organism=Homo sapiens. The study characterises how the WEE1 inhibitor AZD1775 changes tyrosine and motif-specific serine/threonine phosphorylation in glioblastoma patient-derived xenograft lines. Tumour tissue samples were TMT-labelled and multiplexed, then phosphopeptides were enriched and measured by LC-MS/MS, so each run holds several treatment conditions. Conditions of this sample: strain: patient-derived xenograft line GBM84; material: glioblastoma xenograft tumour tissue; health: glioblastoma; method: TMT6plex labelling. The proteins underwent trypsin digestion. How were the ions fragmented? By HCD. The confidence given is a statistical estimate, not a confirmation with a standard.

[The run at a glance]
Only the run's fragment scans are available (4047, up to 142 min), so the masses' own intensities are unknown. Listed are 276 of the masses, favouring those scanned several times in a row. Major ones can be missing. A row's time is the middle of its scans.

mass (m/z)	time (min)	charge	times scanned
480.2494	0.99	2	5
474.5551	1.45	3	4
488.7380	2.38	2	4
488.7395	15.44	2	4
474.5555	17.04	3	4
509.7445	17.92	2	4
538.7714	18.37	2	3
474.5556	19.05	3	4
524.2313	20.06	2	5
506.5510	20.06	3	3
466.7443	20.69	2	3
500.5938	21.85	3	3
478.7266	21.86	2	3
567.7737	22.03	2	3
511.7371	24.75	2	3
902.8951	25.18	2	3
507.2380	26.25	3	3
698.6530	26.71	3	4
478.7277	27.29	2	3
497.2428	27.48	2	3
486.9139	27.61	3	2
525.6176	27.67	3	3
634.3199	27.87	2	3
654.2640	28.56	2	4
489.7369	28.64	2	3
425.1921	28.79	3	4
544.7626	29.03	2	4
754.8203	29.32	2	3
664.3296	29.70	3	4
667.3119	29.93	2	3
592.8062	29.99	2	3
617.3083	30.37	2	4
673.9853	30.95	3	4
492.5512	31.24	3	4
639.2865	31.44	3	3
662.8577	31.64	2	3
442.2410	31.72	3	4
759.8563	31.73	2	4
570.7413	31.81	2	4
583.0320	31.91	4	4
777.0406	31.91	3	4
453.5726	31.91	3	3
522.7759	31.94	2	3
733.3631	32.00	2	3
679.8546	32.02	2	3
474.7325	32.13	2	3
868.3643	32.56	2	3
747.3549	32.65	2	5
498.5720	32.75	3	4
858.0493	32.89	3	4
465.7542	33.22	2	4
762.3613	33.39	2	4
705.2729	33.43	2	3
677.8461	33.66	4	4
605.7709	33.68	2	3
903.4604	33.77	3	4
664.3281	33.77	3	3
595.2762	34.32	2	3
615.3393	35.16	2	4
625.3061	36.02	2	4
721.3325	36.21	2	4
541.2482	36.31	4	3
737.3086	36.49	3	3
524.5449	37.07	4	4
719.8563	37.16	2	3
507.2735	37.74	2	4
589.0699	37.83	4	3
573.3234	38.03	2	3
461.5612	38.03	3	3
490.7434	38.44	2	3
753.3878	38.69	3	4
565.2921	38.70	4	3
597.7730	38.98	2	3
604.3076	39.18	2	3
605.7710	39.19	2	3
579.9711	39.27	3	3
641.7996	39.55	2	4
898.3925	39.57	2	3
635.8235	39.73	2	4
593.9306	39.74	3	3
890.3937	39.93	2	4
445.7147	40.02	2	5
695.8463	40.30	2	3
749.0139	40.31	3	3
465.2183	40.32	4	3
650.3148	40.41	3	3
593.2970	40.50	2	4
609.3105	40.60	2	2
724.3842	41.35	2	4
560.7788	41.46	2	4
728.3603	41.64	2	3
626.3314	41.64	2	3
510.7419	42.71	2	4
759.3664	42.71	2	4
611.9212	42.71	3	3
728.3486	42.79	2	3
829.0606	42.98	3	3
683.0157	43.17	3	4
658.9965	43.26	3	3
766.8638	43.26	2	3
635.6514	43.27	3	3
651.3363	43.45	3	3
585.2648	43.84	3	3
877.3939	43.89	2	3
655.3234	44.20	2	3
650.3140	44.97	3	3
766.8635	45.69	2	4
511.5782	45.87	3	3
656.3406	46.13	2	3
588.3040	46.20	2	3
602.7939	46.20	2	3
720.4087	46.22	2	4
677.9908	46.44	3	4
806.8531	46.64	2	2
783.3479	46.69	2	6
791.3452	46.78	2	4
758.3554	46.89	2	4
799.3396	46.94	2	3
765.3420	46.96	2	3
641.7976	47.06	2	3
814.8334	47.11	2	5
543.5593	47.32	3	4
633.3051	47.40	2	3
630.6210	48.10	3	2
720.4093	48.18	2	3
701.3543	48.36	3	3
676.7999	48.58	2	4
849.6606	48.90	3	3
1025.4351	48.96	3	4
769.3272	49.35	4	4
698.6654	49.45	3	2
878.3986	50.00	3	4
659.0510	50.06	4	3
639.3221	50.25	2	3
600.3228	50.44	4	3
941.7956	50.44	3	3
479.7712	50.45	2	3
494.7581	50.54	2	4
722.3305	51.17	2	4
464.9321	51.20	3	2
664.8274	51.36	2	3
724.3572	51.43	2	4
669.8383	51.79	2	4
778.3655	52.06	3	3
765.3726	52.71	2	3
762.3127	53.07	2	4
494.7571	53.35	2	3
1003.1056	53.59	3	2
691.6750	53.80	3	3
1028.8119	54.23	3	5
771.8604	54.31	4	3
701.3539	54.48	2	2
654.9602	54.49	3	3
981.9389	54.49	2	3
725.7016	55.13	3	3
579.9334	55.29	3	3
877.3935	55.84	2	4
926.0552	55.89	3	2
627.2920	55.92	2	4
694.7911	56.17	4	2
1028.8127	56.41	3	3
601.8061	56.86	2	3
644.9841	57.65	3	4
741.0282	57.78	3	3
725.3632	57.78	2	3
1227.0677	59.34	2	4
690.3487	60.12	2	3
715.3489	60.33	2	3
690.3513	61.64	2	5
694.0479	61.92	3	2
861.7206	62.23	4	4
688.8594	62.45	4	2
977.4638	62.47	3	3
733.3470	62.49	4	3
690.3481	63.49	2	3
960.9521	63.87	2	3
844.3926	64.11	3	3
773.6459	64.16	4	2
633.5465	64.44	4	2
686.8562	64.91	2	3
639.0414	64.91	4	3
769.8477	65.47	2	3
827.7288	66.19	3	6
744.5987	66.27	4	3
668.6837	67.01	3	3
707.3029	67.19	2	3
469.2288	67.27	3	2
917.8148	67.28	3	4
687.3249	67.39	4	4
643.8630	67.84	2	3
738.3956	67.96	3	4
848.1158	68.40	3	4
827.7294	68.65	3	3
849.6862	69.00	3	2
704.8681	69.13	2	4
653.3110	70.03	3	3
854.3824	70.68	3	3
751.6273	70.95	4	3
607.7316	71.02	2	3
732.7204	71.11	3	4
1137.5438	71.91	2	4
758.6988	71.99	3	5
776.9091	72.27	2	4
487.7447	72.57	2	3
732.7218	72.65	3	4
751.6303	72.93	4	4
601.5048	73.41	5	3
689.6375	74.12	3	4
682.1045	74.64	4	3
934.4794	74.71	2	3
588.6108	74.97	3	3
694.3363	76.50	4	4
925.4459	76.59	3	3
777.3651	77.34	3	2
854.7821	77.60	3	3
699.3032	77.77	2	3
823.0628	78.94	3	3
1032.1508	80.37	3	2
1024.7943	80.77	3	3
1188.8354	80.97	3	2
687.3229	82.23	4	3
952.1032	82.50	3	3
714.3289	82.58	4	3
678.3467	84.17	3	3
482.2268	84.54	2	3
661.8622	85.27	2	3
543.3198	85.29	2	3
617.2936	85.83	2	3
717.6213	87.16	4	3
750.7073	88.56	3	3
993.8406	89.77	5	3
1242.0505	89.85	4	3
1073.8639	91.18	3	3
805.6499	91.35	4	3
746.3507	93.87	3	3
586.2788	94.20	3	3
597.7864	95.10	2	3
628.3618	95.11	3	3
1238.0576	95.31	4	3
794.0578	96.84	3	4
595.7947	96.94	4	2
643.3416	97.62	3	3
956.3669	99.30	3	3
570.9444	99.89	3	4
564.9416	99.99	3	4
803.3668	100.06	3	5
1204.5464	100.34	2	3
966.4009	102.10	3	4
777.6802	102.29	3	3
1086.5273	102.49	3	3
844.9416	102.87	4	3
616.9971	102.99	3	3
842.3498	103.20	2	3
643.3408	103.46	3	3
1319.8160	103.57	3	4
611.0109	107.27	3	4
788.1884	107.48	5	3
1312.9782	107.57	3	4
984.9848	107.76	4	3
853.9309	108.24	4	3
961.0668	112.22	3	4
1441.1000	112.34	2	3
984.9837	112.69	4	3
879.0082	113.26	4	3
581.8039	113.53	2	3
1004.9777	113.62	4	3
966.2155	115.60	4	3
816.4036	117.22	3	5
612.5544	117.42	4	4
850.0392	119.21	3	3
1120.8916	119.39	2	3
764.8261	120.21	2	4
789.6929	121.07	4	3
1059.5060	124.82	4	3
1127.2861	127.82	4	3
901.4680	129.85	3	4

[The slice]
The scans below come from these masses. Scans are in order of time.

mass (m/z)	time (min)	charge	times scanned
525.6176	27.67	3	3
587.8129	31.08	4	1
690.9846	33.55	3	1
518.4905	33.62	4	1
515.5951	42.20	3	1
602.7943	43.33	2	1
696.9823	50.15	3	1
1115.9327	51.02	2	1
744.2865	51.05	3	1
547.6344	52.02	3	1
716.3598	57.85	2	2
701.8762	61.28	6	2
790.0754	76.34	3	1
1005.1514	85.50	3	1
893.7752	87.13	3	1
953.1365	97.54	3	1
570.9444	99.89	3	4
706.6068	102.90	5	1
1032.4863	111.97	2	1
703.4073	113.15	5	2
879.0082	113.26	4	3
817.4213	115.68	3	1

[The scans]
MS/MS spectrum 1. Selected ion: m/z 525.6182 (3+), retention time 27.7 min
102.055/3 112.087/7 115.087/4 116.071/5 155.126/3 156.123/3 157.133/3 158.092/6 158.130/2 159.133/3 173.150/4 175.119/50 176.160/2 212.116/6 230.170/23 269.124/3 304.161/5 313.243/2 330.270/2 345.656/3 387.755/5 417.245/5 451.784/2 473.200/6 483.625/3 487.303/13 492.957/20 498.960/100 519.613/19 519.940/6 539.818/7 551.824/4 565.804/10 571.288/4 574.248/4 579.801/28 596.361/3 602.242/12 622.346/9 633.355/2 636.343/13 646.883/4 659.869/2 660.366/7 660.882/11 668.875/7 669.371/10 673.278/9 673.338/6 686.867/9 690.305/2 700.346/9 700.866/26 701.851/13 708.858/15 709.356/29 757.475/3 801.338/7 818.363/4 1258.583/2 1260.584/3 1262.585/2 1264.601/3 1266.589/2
Marked peaks: y1 +R (175.119); y2 +E (304.161); y3 +L (417.245); y4++ +K(tmt) (387.755); y5++ +Q (451.784); y6++ +A (487.303); y7++ +E (551.824); b1 +(tmt)-Y(ph) (473.200); b2 +E (602.242); b3 +A (673.278); b4 +Q (801.338); b5++ +K(tmt) (579.801); b6++ +L (636.343); b7++ +E (700.866); y1-NH3 (158.092); y4-NH3 (757.475); b5-NH3++ (571.288); a2 (574.248); precursor-H3PO4+++ (492.957); precursor-H2O+++ (519.613); precursor-NH3+++ (519.940); imm E (102.055); imm R-NH3 (112.087); tag ion (230.170)
Proposed peptide: (tmt)-Y(ph)EAQK(tmt)LER
ID confidence: confident, 99%

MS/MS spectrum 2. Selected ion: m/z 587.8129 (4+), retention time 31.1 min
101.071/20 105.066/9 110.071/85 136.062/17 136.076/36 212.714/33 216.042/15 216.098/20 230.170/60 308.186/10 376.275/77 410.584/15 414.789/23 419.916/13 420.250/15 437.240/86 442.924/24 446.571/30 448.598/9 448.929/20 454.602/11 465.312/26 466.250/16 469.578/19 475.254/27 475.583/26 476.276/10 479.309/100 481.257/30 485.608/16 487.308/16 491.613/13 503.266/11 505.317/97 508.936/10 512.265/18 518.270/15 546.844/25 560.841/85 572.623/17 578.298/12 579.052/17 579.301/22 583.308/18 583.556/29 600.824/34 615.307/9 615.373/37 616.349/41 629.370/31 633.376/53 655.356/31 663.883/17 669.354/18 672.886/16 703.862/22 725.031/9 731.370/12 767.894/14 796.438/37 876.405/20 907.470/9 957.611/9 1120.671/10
Marked peaks: y1 +K(tmt) (376.275); y2 +E (505.317); y3 +Q (633.376); y4 +Y (796.438); b3++ +(tmt)-K(tmt)LQ (414.789); b4 +E (957.611); b4++ (479.309); b5 +Y (1120.671); b5++ (560.841); b6++ +H (629.370); b6+++ (419.916); b7+++ +S(ph) (475.583); b8+++ +Q (518.270); b9+++ +Y (572.623); b10+++ +Q (615.307); y2-H2O (487.308); y3-NH3 (616.349); y3-H2O++ (308.186); y5-NH3 (907.470); b7-H3PO4++ (663.883); b7-H2O++ (703.862); b8-H2O++ (767.894); precursor-H2O++++ (583.308); precursor-NH3++++ (583.556); imm Q (101.071); imm H (110.071); imm Y (136.076); tag ion (230.170); b6+++ isotope (420.250)
Proposed peptide: (tmt)-K(tmt)LQEYHS(ph)QYQEK(tmt)
ID confidence: leaning, 75%
Competing matches: (tmt)-K(tmt)LQEYHSQY(ph)QEK(tmt), doubtful, 20%

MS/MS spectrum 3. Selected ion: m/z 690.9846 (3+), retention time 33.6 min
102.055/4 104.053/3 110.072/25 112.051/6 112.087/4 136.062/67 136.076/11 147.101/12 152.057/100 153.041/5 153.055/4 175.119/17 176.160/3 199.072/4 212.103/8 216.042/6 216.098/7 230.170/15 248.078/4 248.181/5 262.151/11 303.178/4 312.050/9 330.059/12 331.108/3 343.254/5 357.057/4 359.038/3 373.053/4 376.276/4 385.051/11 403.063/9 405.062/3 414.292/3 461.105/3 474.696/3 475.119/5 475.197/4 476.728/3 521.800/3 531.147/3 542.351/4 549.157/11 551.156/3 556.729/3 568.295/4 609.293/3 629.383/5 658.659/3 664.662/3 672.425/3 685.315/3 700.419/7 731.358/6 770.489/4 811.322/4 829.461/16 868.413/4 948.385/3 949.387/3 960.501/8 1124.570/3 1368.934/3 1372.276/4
Marked peaks: y1 +R (175.119); y2 +Q (303.178); y4 +QH (568.295); y5 +Y(ph) (811.322); y6 +H (948.385); y6++ (474.696); b1 +(tmt)-L (343.254); b2 +A (414.292); b3 +Q (542.351); b4 +S (629.383); b5 +A (700.419); b6 +E (829.461); b7 +M (960.501); a5 (672.425); precursor-NH3+++ (685.315); imm E (102.055); imm M (104.053); imm H (110.072); imm R-NH3 (112.087); imm Y (136.076); imm Y(ph) (216.042); tag ion (230.170); y6 isotope (949.387)
Proposed peptide: (tmt)-LAQSAEMYHY(ph)QHQR
ID confidence: fairly confident, 90%
Competing matches: (tmt)-LAQSAEMY(ph)HYQHQR, doubtful, 5%

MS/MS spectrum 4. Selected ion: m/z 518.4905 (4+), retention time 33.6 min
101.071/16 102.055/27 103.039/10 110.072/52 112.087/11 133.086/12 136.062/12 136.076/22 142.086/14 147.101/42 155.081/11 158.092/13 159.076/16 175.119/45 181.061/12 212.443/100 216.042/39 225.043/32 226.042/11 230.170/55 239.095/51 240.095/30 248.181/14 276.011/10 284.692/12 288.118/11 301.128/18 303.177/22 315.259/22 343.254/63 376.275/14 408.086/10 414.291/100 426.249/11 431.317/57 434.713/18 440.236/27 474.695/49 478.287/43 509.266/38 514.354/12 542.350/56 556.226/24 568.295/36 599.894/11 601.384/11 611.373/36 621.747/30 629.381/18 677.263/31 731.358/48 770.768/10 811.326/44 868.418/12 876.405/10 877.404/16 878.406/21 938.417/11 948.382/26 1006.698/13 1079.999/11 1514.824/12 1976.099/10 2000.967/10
The same neutral mass as scan 3, in a different charge state and at about the same time. Recurring here: scan 3's b3, b4, y1, y2, y4, y5, y6 and y6++.
Marked peaks: y1 +R (175.119); y2 +Q (303.177); y3 +H (440.236); y4 +Q (568.295); y5 +Y(ph) (811.326); y6 +H (948.382); y6++ (474.695); y7++ +Y (556.226); y8++ +M (621.747); b1 +(tmt)-L (343.254); b2 +A (414.291); b3 +Q (542.350); b4 +S (629.381); y1-NH3 (158.092); y9-H2O++ (677.263); b4-H2O (611.373); a1 (315.259); a3 (514.354); a4 (601.384); internal SA (159.076); internal SAE (288.118); internal YH (301.128); imm Q (101.071); imm E (102.055); imm H (110.072); imm R-NH3 (112.087); imm Y (136.076); imm Y(ph) (216.042); tag ion (230.170)
Proposed peptide: (tmt)-LAQSAEMYHY(ph)QHQR
ID confidence: leaning, 70%
Competing matches: (tmt)-LAQSAEMY(ph)HYQHQR, doubtful, 25%

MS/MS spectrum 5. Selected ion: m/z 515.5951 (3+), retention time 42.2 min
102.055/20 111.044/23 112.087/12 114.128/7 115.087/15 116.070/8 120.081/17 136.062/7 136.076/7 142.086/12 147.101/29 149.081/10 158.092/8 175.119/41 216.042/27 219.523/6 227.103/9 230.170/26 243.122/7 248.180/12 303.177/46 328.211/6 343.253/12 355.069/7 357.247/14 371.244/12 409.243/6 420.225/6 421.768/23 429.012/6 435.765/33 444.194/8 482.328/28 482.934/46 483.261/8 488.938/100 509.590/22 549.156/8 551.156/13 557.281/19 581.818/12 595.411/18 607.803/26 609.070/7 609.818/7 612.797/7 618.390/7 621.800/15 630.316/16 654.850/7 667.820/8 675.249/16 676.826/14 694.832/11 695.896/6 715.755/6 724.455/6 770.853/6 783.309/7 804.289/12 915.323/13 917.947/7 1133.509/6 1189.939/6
Marked peaks: y1 +R (175.119); y2 +Q (303.177); y4 +Y(ph)E (675.249); y5 +E (804.289); b1 +(tmt)-L (343.253); b4++ +RLE (371.244); b5++ +E (435.765); b6++ +Y(ph) (557.281); b7++ +E (621.800); y1-NH3 (158.092); y6-H2O (915.323); b2-NH3 (482.328); b3-NH3 (595.411); b4-NH3 (724.455); b7-H2O++ (612.797); b8-H2O++ (676.826); precursor-H3PO4+++ (482.934); precursor-H2O+++ (509.590); imm E (102.055); imm R-NH3 (112.087); imm Y (136.076); imm Y(ph) (216.042); tag ion (230.170)
Proposed peptide: (tmt)-LRLEEY(ph)EQR
ID confidence: confident, 99%

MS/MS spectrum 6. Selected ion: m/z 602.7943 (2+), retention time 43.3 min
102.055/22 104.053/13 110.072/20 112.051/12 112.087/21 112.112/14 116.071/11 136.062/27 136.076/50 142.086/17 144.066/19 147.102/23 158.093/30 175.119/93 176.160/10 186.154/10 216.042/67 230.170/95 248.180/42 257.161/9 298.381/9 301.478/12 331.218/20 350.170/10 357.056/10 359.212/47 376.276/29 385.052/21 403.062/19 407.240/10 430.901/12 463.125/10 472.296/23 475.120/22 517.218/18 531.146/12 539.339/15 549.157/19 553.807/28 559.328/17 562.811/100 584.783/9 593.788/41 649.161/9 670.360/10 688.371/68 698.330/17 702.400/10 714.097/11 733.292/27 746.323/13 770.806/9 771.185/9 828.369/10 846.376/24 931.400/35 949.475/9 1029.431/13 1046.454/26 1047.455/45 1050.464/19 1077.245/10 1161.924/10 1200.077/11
Marked peaks: y1 +R (175.119); y3 +Y(ph)V (517.218); y5 +SE (733.292); y6 +L (846.376); b1 +(tmt)-E (359.212); b2 +L (472.296); b3 +S (559.328); b4 +E (688.371); b5 +Y(ph) (931.400); y1-NH3 (158.093); y2-NH3 (257.161); y6-H2O (828.369); b4-H2O (670.360); a1 (331.218); precursor-H3PO4++ (553.807); precursor-H2O++ (593.788); imm E (102.055); imm R-NH3 (112.087); imm Y (136.076); imm Y(ph) (216.042); tag ion (230.170)
Proposed peptide: (tmt)-ELSEY(ph)VR
ID confidence: confident, 99%

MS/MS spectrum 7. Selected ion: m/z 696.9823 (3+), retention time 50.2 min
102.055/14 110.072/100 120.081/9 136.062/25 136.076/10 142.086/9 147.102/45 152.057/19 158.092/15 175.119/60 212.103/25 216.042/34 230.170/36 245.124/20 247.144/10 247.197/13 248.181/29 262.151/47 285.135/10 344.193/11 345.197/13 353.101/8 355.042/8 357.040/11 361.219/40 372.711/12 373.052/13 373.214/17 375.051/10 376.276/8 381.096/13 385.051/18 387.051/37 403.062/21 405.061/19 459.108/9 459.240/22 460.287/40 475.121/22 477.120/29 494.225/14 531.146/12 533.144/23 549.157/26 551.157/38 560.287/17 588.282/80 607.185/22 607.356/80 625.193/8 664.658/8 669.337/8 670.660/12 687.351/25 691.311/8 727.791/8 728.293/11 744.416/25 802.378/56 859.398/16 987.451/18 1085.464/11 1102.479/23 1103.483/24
Marked peaks: y1 +R (175.119); y2 +S (262.151); y3 +V (361.219); y4 +V (460.287); y5 +F (607.356); y6 +H (744.416); y6++ (372.711); y7++ +Y(ph) (494.225); b1 +(tmt)-D (345.197); b2 +N (459.240); b3 +E (588.282); b4 +V (687.351); b5 +D (802.378); b6 +G (859.398); b7 +Q (987.451); b8 +D (1102.479); y1-NH3 (158.092); y2-NH3 (245.124); y3-NH3 (344.193); b4-H2O (669.337); b8-NH3 (1085.464); a3 (560.287); internal FV (247.144); internal HF (285.135); internal Y(ph)H-CO (353.101); internal Y(ph)H (381.096); imm E (102.055); imm H (110.072); imm F (120.081); imm Y (136.076); imm Y(ph) (216.042); tag ion (230.170); b8 isotope (1103.483)
Proposed peptide: (tmt)-DNEVDGQDY(ph)HFVVSR
ID confidence: confident, 99%

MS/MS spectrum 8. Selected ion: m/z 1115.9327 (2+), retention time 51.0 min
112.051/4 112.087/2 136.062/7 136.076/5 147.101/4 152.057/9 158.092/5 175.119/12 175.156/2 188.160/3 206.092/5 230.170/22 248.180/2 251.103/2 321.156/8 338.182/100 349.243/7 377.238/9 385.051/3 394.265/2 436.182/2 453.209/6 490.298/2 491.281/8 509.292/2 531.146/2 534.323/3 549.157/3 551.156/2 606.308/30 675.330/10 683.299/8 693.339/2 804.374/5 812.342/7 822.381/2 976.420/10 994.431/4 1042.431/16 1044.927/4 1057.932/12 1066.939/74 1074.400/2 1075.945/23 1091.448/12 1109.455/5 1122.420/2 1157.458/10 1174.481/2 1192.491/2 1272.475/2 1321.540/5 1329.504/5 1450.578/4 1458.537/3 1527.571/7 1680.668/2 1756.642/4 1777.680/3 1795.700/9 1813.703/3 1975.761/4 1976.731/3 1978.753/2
Marked peaks: y1 +R (175.119); y2 +Y (338.182); y3 +D (453.209); y5 +TE (683.299); y6 +E (812.342); y8 +TE (1042.431); y9 +D (1157.458); y10 +D (1272.475); y11 +G (1329.504); y12 +E (1458.537); b1 +(tmt)-F (377.238); b2 +N (491.281); b3 +D (606.308); b7 (1074.400); y1-NH3 (158.092); y2-NH3 (321.156); y3-NH3 (436.182); y13-H3PO4 (1527.571); y15-H3PO4 (1756.642); b4-H3PO4 (675.330); b5-H3PO4 (804.374); b7-H3PO4 (976.420); b8-H3PO4 (1091.448); b9-H3PO4 (1192.491); b10-H3PO4 (1321.540); b11-H3PO4 (1450.578); b13-H3PO4 (1680.668); b14-H3PO4 (1795.700); a1 (349.243); precursor-H3PO4++ (1066.939); imm R-NH3 (112.087); imm Y (136.076); tag ion (230.170)
Proposed peptide: (tmt)-FNDS(ph)EGDDTEETEDYR
ID confidence: confident, 99%

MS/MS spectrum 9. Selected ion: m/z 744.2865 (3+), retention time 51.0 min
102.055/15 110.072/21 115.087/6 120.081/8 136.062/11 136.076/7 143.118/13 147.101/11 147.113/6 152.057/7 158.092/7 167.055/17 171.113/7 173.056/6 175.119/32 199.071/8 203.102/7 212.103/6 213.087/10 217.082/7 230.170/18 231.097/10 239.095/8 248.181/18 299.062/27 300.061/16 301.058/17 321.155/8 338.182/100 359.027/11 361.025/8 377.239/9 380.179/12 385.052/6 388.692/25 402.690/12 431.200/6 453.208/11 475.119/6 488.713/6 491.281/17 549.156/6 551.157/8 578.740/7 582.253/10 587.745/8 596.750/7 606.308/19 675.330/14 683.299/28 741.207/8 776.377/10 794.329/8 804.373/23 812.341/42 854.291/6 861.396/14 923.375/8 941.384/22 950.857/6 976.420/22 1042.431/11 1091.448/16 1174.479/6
Same neutral mass as scan 8, in a different charge state and at about the same time. Recurring here: scan 8's b2, b3, y1, y2, y3, y5, y6 and y8.
Marked peaks: y1 +R (175.119); y2 +Y (338.182); y3 +D (453.208); y4 +E (582.253); y5 +T (683.299); y6 +E (812.341); y7 +E (941.384); y8 +T (1042.431); b1 +(tmt)-F (377.239); b2 +N (491.281); b3 +D (606.308); y1-NH3 (158.092); y2-NH3 (321.155); y6-H2O (794.329); y7-H2O (923.375); b4-H3PO4 (675.330); b5-H3PO4 (804.373); b6-H3PO4 (861.396); b7-H3PO4 (976.420); b8-H3PO4 (1091.448); internal GD (173.056); internal DT-H2O (199.071); internal TE-CO (203.102); internal TE-H2O (213.087); internal DT (217.082); internal TE (231.097); imm E (102.055); imm F (120.081); imm Y (136.076); tag ion (230.170)
Proposed peptide: (tmt)-FNDS(ph)EGDDTEETEDYR
ID confidence: confident, 99%

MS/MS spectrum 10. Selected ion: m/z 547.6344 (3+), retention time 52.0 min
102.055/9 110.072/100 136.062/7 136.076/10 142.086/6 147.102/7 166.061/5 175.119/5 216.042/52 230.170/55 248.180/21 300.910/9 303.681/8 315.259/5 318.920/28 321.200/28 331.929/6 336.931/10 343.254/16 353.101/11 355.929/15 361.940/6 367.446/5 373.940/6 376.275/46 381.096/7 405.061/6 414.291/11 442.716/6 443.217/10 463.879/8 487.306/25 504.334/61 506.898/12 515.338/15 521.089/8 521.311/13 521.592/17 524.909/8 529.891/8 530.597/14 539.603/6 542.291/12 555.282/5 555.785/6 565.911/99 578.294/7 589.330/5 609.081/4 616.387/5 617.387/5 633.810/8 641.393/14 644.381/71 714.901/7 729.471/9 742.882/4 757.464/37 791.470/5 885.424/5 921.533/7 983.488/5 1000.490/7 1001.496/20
Marked peaks: y1 +K(tmt) (376.275); y2 +Q (504.334); y3 +H (641.393); y3++ (321.200); y4++ +Y(ph) (442.716); b1 +(tmt)-L (343.254); b2 +A (414.291); b3 +T (515.338); b4 +E (644.381); b5 +L (757.464); b6 +Y(ph) (1000.490); y2-NH3 (487.306); a1 (315.259); a4 (616.387); a5 (729.471); internal Y(ph)H-CO (353.101); internal Y(ph)H (381.096); imm E (102.055); imm H (110.072); imm Y (136.076); imm Y(ph) (216.042); tag ion (230.170)
Proposed peptide: (tmt)-LATELY(ph)HQK(tmt)
ID confidence: confident, 99%

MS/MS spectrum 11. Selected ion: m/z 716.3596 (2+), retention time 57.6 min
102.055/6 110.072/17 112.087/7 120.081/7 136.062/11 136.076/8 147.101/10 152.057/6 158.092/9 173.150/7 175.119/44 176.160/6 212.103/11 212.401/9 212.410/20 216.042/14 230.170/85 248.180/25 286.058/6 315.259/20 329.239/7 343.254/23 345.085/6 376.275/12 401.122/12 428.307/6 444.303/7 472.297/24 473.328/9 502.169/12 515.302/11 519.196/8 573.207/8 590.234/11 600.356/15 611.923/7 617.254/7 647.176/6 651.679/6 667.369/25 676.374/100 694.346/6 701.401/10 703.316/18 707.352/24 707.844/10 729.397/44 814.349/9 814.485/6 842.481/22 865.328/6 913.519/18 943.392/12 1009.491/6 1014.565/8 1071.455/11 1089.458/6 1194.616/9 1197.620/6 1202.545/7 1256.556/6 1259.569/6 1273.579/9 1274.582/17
Marked peaks: y1 +R (175.119); y3 +TY(ph) (519.196); y4 +A (590.234); y5 +I (703.316); y8 +EQE (1089.458); b1 +(tmt)-L (343.254); b2 +E (472.297); b3 +Q (600.356); b4 +E (729.397); b5 +I (842.481); b6 +A (913.519); b7 +T (1014.565); y1-NH3 (158.092); y2-NH3 (401.122); y3-NH3 (502.169); y4-NH3 (573.207); y6-H2O (814.349); y7-NH3 (943.392); y8-H2O (1071.455); a1 (315.259); a2 (444.303); a4 (701.401); a5 (814.485); precursor-H3PO4++ (667.369); precursor-H2O++ (707.352); precursor-NH3++ (707.844); internal TY(ph) (345.085); imm E (102.055); imm R-NH3 (112.087); imm Y (136.076); imm Y(ph) (216.042); tag ion (230.170)
Proposed peptide: (tmt)-LEQEIATY(ph)R
ID confidence: confident, 99%

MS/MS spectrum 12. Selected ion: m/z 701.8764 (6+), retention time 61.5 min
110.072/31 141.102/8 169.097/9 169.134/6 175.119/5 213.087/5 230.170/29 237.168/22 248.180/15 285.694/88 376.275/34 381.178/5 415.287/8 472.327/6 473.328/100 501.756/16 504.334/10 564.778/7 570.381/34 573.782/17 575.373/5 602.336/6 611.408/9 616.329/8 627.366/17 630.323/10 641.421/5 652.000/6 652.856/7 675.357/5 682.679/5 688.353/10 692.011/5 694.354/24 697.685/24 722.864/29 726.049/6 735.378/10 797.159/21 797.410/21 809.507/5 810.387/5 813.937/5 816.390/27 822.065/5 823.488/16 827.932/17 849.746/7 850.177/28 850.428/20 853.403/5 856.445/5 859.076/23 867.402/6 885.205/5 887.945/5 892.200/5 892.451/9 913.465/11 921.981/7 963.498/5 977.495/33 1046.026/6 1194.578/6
Marked peaks: y1 +K(tmt) (376.275); y2 +P (473.328); y2++ (237.168); y3 +P (570.381); y3++ (285.694); y4 +A (641.421); y6 +PA (809.507); b4 (602.336); b7++ +RED (501.756); b9++ +GS (573.782); b10++ +L (630.323); b11++ +Q (694.354); b12++ +G (722.864); b14++ +PI (827.932); b15++ +G (856.445); b16++ +N (913.465); b17++ +Q (977.495); b18++ +H (1046.026); b18+++ (697.685); b19+++ +I (735.378); b20+++ +Y(ph) (816.390); b21+++ +Q (859.076); b9-H2O++ (564.778); internal PA-CO (141.102); internal PA (169.097); internal PD (213.087); internal PDPA (381.178); internal GK(tmt) (415.287); internal PVGK(tmt) (611.408); internal GK(tmt)PD (627.366); internal PVGK(tmt)PD (823.488); imm H (110.072); tag ion (230.170)
Proposed peptide: (tmt)-GSIDREDGSLQGPIGNQHIY(ph)QPVGK(tmt)PDPAAPPK(tmt)
ID confidence: confident, 99%

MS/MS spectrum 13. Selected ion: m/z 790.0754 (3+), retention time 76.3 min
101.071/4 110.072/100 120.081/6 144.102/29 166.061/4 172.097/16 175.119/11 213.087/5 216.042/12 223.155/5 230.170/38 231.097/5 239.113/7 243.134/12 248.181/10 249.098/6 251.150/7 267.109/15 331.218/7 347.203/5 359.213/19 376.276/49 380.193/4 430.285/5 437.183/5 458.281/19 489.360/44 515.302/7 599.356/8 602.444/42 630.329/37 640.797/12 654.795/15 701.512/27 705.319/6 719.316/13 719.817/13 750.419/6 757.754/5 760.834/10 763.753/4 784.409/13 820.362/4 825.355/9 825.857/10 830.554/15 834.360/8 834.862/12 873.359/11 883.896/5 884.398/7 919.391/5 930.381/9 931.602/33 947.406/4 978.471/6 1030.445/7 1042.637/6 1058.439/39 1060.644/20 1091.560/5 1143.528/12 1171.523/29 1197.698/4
Marked peaks: y1 +K(tmt) (376.276); y2 +L (489.360); y3 +L (602.444); y4 +V (701.512); y5 +E (830.554); y6 +T (931.602); y7 +E (1060.644); y8 +H (1197.698); y8++ (599.356); b1 +(tmt)-E (359.213); b2 +V (458.281); b3 +G (515.302); b4 +D (630.329); b5 +Y(ph) (873.359); b6 +G (930.381); b7 +Q (1058.439); b8 +L (1171.523); b9++ +H (654.795); b10++ +E (719.316); b12++ +TE (834.360); b13++ +V (883.896); y7-H2O (1042.637); b11-H2O++ (760.834); b12-H2O++ (825.355); a1 (331.218); a2 (430.285); a7 (1030.445); a8 (1143.528); precursor-NH3+++ (784.409); internal ET-H2O (213.087); internal LH-CO (223.155); internal ET (231.097); internal HE-CO (239.113); internal HE-H2O (249.098); internal LH (251.150); internal HE (267.109); internal LHE (380.193); imm Q (101.071); imm H (110.072); imm Y(ph) (216.042); tag ion (230.170); b10++ isotope (719.817); b12-H2O++ isotope (825.857); b12++ isotope (834.862); b13++ isotope (884.398)
Proposed peptide: (tmt)-EVGDY(ph)GQLHETEVLLK(tmt)
ID confidence: confident, 99%

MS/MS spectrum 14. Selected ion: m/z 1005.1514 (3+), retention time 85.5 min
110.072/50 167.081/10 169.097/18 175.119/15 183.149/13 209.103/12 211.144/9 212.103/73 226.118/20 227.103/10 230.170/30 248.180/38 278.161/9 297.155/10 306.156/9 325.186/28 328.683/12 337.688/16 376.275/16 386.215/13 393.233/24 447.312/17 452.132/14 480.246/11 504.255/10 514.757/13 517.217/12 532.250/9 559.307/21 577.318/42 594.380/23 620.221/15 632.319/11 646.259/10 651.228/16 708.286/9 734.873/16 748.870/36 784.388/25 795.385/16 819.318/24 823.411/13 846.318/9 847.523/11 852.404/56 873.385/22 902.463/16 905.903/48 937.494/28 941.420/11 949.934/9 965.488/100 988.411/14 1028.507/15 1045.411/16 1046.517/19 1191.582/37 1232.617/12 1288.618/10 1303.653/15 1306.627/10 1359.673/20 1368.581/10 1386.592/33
Marked peaks: y1 +R (175.119); y3 +Y(ph)V (517.217); y4 +E (646.259); y6 +NL (873.385); y7 +D (988.411); y11 (1386.592); b1 +(tmt)-Y (393.233); b3 +PS (577.318); b6 +PPM (902.463); b8 +GS (1046.517); b10 +VS (1232.617); b11 +A (1303.653); y11-H2O (1368.581); b3-H2O (559.307); b8-H2O (1028.507); internal PNL (325.186); tag ion (230.170)
Proposed peptide: (tmt)-YPSPPMGSVSAPNLPTAEDNLEY(ph)VR
ID confidence: confident, 99%

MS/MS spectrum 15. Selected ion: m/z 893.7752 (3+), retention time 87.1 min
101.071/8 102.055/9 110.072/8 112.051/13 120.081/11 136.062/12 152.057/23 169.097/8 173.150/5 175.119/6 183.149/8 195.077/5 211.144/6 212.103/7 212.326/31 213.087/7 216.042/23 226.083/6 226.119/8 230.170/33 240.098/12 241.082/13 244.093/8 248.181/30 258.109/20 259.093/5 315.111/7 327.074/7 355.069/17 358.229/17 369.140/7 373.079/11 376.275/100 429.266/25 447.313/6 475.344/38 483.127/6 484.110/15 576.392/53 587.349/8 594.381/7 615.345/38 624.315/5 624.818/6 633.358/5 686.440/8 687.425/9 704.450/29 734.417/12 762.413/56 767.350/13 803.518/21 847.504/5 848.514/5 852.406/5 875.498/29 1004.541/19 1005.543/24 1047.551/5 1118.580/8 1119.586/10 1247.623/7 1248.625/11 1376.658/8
Marked peaks: y1 +K(tmt) (376.275); y2 +V (475.344); y3 +T (576.392); y4 +Q (704.450); y5 +V (803.518); b1 +(tmt)-Q (358.229); b2 +A (429.266); b3 +W (615.345); b4 +F (762.413); b5 +I (875.498); b6 +E (1004.541); b7 +N (1118.580); b8 +E (1247.623); b9 +E (1376.658); y4-H2O (686.440); y4-NH3 (687.425); a3 (587.349); a4 (734.417); a5 (847.504); internal EN-H2O (226.083); internal EQ-H2O (240.098); internal EE-H2O (241.082); internal EN (244.093); internal EQ (258.109); internal EE (259.093); internal EY(ph)-H2O (355.069); internal EY(ph) (373.079); imm Q (101.071); imm E (102.055); imm F (120.081); imm Y(ph) (216.042); tag ion (230.170); a5 isotope (848.514); b7 isotope (1119.586)
Proposed peptide: (tmt)-QAWFIENEEQEY(ph)VQTVK(tmt)
ID confidence: confident, 99%

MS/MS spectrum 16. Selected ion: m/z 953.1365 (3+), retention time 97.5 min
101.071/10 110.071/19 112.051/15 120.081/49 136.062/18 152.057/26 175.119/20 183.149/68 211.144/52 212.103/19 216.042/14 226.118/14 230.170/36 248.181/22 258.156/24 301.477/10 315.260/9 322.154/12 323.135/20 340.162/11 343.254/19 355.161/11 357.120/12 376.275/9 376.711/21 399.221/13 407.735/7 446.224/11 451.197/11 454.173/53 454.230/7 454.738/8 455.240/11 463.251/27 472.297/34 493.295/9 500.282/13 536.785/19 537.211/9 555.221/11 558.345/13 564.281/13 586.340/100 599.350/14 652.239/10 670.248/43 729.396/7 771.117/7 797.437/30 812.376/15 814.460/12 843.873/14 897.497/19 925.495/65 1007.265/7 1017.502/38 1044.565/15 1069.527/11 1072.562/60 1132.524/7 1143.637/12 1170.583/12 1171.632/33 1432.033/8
Marked peaks: y1 +R (175.119); y2 +M(ox) (322.154); y3 +E (451.197); y4 +L (564.281); y8 (1017.502); y9 +D (1132.524); y13++ (843.873); b1 +(tmt)-I (343.254); b2 +E (472.297); b3 +N (586.340); b5 +PN (797.437); b6 +Q (925.495); b7 +F (1072.562); b8 +V (1171.632); y2-CH4SO (258.156); y4-CH4SO (500.282); y5-CH4SO (599.350); a1 (315.260); a3 (558.345); a6 (897.497); a7 (1044.565); a8 (1143.637); internal PNQ (340.162); internal PQE (355.161); internal PLY(ph) (454.173); internal PQEV (454.230); internal PLY(ph)T (555.221); internal PLY(ph)TD (670.248); imm Q (101.071); imm F (120.081); imm Y(ph) (216.042); tag ion (230.170)
Proposed peptide: (tmt)-IENPNQFVPLY(ph)TDPQEVLEM(ox)R
ID confidence: fairly confident, 85%
Competing matches: (tmt)-IENPNQFVPLYT(ph)DPQEVLEM(ox)R, doubtful, 5%

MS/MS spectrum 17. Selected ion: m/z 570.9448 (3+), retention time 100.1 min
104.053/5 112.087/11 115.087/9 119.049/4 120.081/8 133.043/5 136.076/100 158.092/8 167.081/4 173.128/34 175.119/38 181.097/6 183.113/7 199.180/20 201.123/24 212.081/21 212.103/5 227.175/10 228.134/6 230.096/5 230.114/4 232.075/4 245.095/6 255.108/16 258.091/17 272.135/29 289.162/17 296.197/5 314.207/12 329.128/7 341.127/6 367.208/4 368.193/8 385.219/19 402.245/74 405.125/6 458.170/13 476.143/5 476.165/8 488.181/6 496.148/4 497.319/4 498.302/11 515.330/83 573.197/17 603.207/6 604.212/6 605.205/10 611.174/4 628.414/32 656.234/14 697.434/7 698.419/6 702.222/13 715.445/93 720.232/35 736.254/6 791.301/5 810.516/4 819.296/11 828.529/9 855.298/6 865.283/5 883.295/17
Marked peaks: no ion series assigned
Proposed peptide: unidentified

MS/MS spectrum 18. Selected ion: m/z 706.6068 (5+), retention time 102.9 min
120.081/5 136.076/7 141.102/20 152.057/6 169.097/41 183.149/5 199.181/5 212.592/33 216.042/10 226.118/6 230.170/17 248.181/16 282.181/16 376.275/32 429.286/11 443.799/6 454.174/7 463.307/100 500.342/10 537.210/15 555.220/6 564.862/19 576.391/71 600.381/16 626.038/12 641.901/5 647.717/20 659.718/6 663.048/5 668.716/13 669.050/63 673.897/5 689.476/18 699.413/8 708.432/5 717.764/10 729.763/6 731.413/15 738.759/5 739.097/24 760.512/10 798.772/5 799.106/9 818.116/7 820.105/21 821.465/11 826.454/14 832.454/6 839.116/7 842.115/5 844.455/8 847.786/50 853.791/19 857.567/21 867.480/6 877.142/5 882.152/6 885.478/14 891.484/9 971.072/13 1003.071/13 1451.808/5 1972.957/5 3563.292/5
Marked peaks: y1 +K(tmt) (376.275); y2 +S (463.307); y3 +I (576.391); y4 +I (689.476); y5 +A (760.512); y6 +P (857.567); y6++ (429.286); b3++ +(tmt)-K(tmt)LW (443.799); b4++ +L (500.342); b5++ +E (564.862); b6++ +A (600.381); b7++ +M(ox) (673.897); b8++ +D (731.413); b10+++ +GK(tmt) (626.038); b11++ +E (1003.071); b11+++ (669.050); b13+++ +PI (739.097); b14+++ +Y(ph) (820.105); b15+++ +T (853.791); b16+++ +L (891.484); internal PA-CO (141.102); internal PA (169.097); internal LPA (282.181); internal PIY(ph) (454.174); internal PIY(ph)T (555.220); imm Y (136.076); imm Y(ph) (216.042); tag ion (230.170)
Proposed peptide: (tmt)-K(tmt)LWLEAM(ox)DGK(tmt)EPIY(ph)TLPAIISK(tmt)
ID confidence: fairly confident, 95%

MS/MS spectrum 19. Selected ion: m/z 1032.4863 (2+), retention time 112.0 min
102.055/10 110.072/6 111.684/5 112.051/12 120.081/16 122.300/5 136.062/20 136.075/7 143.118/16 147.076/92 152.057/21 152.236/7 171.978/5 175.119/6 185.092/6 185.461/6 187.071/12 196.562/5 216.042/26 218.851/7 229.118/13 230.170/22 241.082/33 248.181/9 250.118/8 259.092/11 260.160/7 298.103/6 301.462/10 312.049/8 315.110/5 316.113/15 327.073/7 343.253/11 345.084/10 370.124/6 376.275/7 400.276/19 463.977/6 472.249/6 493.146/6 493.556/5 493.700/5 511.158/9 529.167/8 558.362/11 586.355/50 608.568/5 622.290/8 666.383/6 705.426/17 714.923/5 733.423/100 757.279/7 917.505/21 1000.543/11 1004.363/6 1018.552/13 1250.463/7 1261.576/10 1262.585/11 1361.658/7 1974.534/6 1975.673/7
Marked peaks: y1 +Q (147.076); y2 +I (260.160); b1 +(tmt)-I (343.253); b2 +G (400.276); b3 +W (586.355); b4 +F (733.423); b6 +PS (917.505); b7 +T (1018.552); b8 +Y(ph) (1261.576); b7-H2O (1000.543); a3 (558.362); a4 (705.426); internal PS (185.092); internal EG (187.071); internal VE (229.118); internal EE-H2O (241.082); internal EE (259.092); internal EEG-H2O (298.103); internal EEG (316.113); internal TY(ph)-H2O (327.073); internal TY(ph) (345.084); internal PSTY(ph) (529.167); internal PSTY(ph)VE (757.279); imm E (102.055); imm F (120.081); imm Y (136.075); imm Y(ph) (216.042); tag ion (230.170); b8 isotope (1262.585)
Proposed peptide: (tmt)-IGWFPSTY(ph)VEEEGIQ
ID confidence: confident, 98%

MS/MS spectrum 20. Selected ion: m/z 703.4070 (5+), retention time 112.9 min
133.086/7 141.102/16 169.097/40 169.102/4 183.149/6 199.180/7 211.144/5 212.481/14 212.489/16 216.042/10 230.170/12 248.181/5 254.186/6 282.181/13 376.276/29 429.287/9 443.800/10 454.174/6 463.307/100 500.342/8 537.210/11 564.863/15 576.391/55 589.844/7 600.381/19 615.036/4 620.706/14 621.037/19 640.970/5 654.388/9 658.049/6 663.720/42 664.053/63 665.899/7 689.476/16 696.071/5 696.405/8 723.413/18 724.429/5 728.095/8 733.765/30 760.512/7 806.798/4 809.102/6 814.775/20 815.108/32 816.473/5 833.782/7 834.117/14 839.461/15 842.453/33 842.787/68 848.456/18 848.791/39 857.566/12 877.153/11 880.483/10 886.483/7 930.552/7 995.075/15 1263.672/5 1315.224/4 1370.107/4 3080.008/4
Against scan 18, this peptide measures about 16.00 Da lighter. Shared peaks include scan 18's b6++, y1, y2, y3, y4, y5, y6 and y6++. Moved by the same mass, divided by the ion's charge: scan 18's b7++ to 665.899, b8++ to 723.413, b10+++ to 620.706, b11++ to 995.075, b11+++ to 663.720.
Marked peaks: y1 +K(tmt) (376.276); y2 +S (463.307); y3 +I (576.391); y4 +I (689.476); y5 +A (760.512); y6 +P (857.566); y6++ (429.287); b3++ +(tmt)-K(tmt)LW (443.800); b4++ +L (500.342); b5++ +E (564.863); b6++ +A (600.381); b7++ +M (665.899); b8++ +D (723.413); b10++ +GK(tmt) (930.552); b10+++ (620.706); b11++ +E (995.075); b11+++ (663.720); b12+++ +P (696.071); b13+++ +I (733.765); b14+++ +Y(ph) (814.775); b15+++ +T (848.456); b15-NH3++ (1263.672); internal PA-CO (141.102); internal PA (169.097); internal PI-CO (183.149); internal PI (211.144); internal LPA (282.181); internal PIY(ph) (454.174); imm Y(ph) (216.042); tag ion (230.170); b10+++ isotope (621.037); b11+++ isotope (664.053); b12+++ isotope (696.405); b14+++ isotope (815.108); b15+++ isotope (848.791)
Proposed peptide: (tmt)-K(tmt)LWLEAMDGK(tmt)EPIY(ph)TLPAIISK(tmt)
ID confidence: confident, 98%

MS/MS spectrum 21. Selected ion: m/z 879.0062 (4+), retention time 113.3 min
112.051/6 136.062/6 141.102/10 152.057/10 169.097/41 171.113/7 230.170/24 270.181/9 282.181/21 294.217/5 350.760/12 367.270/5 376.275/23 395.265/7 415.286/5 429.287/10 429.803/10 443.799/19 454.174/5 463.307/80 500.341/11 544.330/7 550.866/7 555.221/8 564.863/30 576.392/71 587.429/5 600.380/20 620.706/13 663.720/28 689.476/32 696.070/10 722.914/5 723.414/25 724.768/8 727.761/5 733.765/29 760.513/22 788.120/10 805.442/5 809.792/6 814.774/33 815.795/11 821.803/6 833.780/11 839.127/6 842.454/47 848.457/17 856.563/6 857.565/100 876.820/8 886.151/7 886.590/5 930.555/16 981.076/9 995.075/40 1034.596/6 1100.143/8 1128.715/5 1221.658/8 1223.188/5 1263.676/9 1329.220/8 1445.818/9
Same neutral mass as scan 20, at another charge and at about the same time. Shared peaks include scan 20's b15+++, y1, y2, y3, y4, y5, y6 and y6++.
Marked peaks: y1 +K(tmt) (376.275); y2 +S (463.307); y3 +I (576.392); y4 +I (689.476); y5 +A (760.513); y6 +P (857.565); y6++ (429.287); y14++ (1034.596); b1 +(tmt)-K(tmt) (587.429); b1++ (294.217); b2++ +L (350.760); b3 +W (886.590); b3++ (443.799); b4++ +L (500.341); b5 +E (1128.715); b5++ (564.863); b6++ +A (600.380); b8 +MD (1445.818); b8++ (723.414); b10++ +GK(tmt) (930.555); b10+++ (620.706); b11++ +E (995.075); b11+++ (663.720); b12+++ +P (696.070); b13++ +I (1100.143); b13+++ (733.765); b14++ +Y(ph) (1221.658); b14+++ (814.774); b15+++ +T (848.457); b16+++ +L (886.151); b15-NH3++ (1263.676); internal PA-CO (141.102); internal PA (169.097); internal LPA (282.181); internal LPAI (395.265); internal GK(tmt) (415.286); internal PIY(ph) (454.174); internal GK(tmt)E (544.330); internal PIY(ph)T (555.221); tag ion (230.170)
Proposed peptide: (tmt)-K(tmt)LWLEAMDGK(tmt)EPIY(ph)TLPAIISK(tmt)
ID confidence: confident, 98%

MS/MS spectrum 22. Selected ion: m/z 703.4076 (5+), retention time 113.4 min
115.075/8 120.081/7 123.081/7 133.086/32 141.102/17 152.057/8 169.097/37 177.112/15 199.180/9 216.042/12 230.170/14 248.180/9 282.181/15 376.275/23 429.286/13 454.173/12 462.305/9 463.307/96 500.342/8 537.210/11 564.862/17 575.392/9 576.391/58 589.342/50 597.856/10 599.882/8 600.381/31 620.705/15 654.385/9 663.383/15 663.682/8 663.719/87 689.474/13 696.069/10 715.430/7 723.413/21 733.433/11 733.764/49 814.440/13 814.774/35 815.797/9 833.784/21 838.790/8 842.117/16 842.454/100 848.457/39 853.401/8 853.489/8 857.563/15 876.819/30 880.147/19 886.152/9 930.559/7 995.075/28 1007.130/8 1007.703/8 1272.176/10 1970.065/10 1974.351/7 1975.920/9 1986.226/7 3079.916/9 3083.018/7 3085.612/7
Same precursor as scan 20 and at about the same time. The peaks in common include scan 20's b14+++, b15+++, y1, y2, y3, y4, y6 and y6++.
Marked peaks: y1 +K(tmt) (376.275); y2 +S (463.307); y3 +I (576.391); y4 +I (689.474); y6 +PA (857.563); y6++ (429.286); b4++ (500.342); b5++ +E (564.862); b6++ +A (600.381); b8++ +MD (723.413); b10++ +GK(tmt) (930.559); b10+++ (620.705); b11++ +E (995.075); b11+++ (663.719); b12+++ +P (696.069); b13+++ +I (733.764); b14+++ +Y(ph) (814.774); b15++ +T (1272.176); b15+++ (848.457); b16+++ +L (886.152); internal PA-CO (141.102); internal PA (169.097); internal LPA (282.181); internal PIY(ph) (454.173); imm Y(ph) (216.042); tag ion (230.170)
Proposed peptide: (tmt)-K(tmt)LWLEAMDGK(tmt)EPIY(ph)TLPAIISK(tmt)
ID confidence: confident, 98%

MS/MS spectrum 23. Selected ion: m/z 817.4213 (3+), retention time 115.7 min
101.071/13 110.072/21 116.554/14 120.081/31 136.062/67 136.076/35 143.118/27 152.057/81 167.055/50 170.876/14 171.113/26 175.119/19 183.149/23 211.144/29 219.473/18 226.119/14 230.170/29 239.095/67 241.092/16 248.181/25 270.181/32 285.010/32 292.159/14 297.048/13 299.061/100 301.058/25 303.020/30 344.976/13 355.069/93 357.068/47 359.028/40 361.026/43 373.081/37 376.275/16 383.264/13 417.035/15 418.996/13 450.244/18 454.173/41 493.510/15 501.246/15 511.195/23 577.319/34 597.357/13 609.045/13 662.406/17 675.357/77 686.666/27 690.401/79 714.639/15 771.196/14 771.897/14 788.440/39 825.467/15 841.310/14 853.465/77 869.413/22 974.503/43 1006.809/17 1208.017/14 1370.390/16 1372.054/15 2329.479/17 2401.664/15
Marked peaks: y1 +R (175.119); y4 +GFA (450.244); y6 +PQ (675.357); y7 +L (788.440); y9 +GE (974.503); b3 +(tmt)-SPY (577.319); b4 +L (690.401); b5 +Y (853.465); a4 (662.406); a5 (825.467); internal PLY(ph) (454.173); internal PQGFA (501.246); internal PLY(ph)G (511.195); imm Q (101.071); imm F (120.081); imm Y (136.076); tag ion (230.170)
Proposed peptide: (tmt)-SPYLYPLY(ph)GLGELPQGFAR
ID confidence: fairly confident, 90%

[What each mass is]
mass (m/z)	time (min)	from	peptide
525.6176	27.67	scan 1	(tmt)-Y(ph)EAQK(tmt)LER
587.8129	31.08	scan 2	(tmt)-K(tmt)LQEYHS(ph)QYQEK(tmt) (site uncertain)
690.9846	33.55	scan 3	(tmt)-LAQSAEMYHY(ph)QHQR (site uncertain)
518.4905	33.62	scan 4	(tmt)-LAQSAEMYHY(ph)QHQR (site uncertain)
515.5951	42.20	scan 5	(tmt)-LRLEEY(ph)EQR
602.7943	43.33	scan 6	(tmt)-ELSEY(ph)VR
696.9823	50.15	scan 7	(tmt)-DNEVDGQDY(ph)HFVVSR
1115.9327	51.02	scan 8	(tmt)-FNDS(ph)EGDDTEETEDYR
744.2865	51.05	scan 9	(tmt)-FNDS(ph)EGDDTEETEDYR
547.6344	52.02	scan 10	(tmt)-LATELY(ph)HQK(tmt)
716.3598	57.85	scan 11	(tmt)-LEQEIATY(ph)R
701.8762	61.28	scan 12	(tmt)-GSIDREDGSLQGPIGNQHIY(ph)QPVGK(tmt)PDPAAPPK(tmt)
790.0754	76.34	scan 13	(tmt)-EVGDY(ph)GQLHETEVLLK(tmt)
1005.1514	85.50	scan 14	(tmt)-YPSPPMGSVSAPNLPTAEDNLEY(ph)VR
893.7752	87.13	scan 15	(tmt)-QAWFIENEEQEY(ph)VQTVK(tmt)
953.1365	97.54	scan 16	(tmt)-IENPNQFVPLY(ph)TDPQEVLEM(ox)R (site uncertain)
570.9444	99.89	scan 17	unknown
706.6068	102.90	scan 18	(tmt)-K(tmt)LWLEAM(ox)DGK(tmt)EPIY(ph)TLPAIISK(tmt)
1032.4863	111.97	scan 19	(tmt)-IGWFPSTY(ph)VEEEGIQ
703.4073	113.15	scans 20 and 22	(tmt)-K(tmt)LWLEAMDGK(tmt)EPIY(ph)TLPAIISK(tmt)
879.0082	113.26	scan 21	(tmt)-K(tmt)LWLEAMDGK(tmt)EPIY(ph)TLPAIISK(tmt)
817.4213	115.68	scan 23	(tmt)-SPYLYPLY(ph)GLGELPQGFAR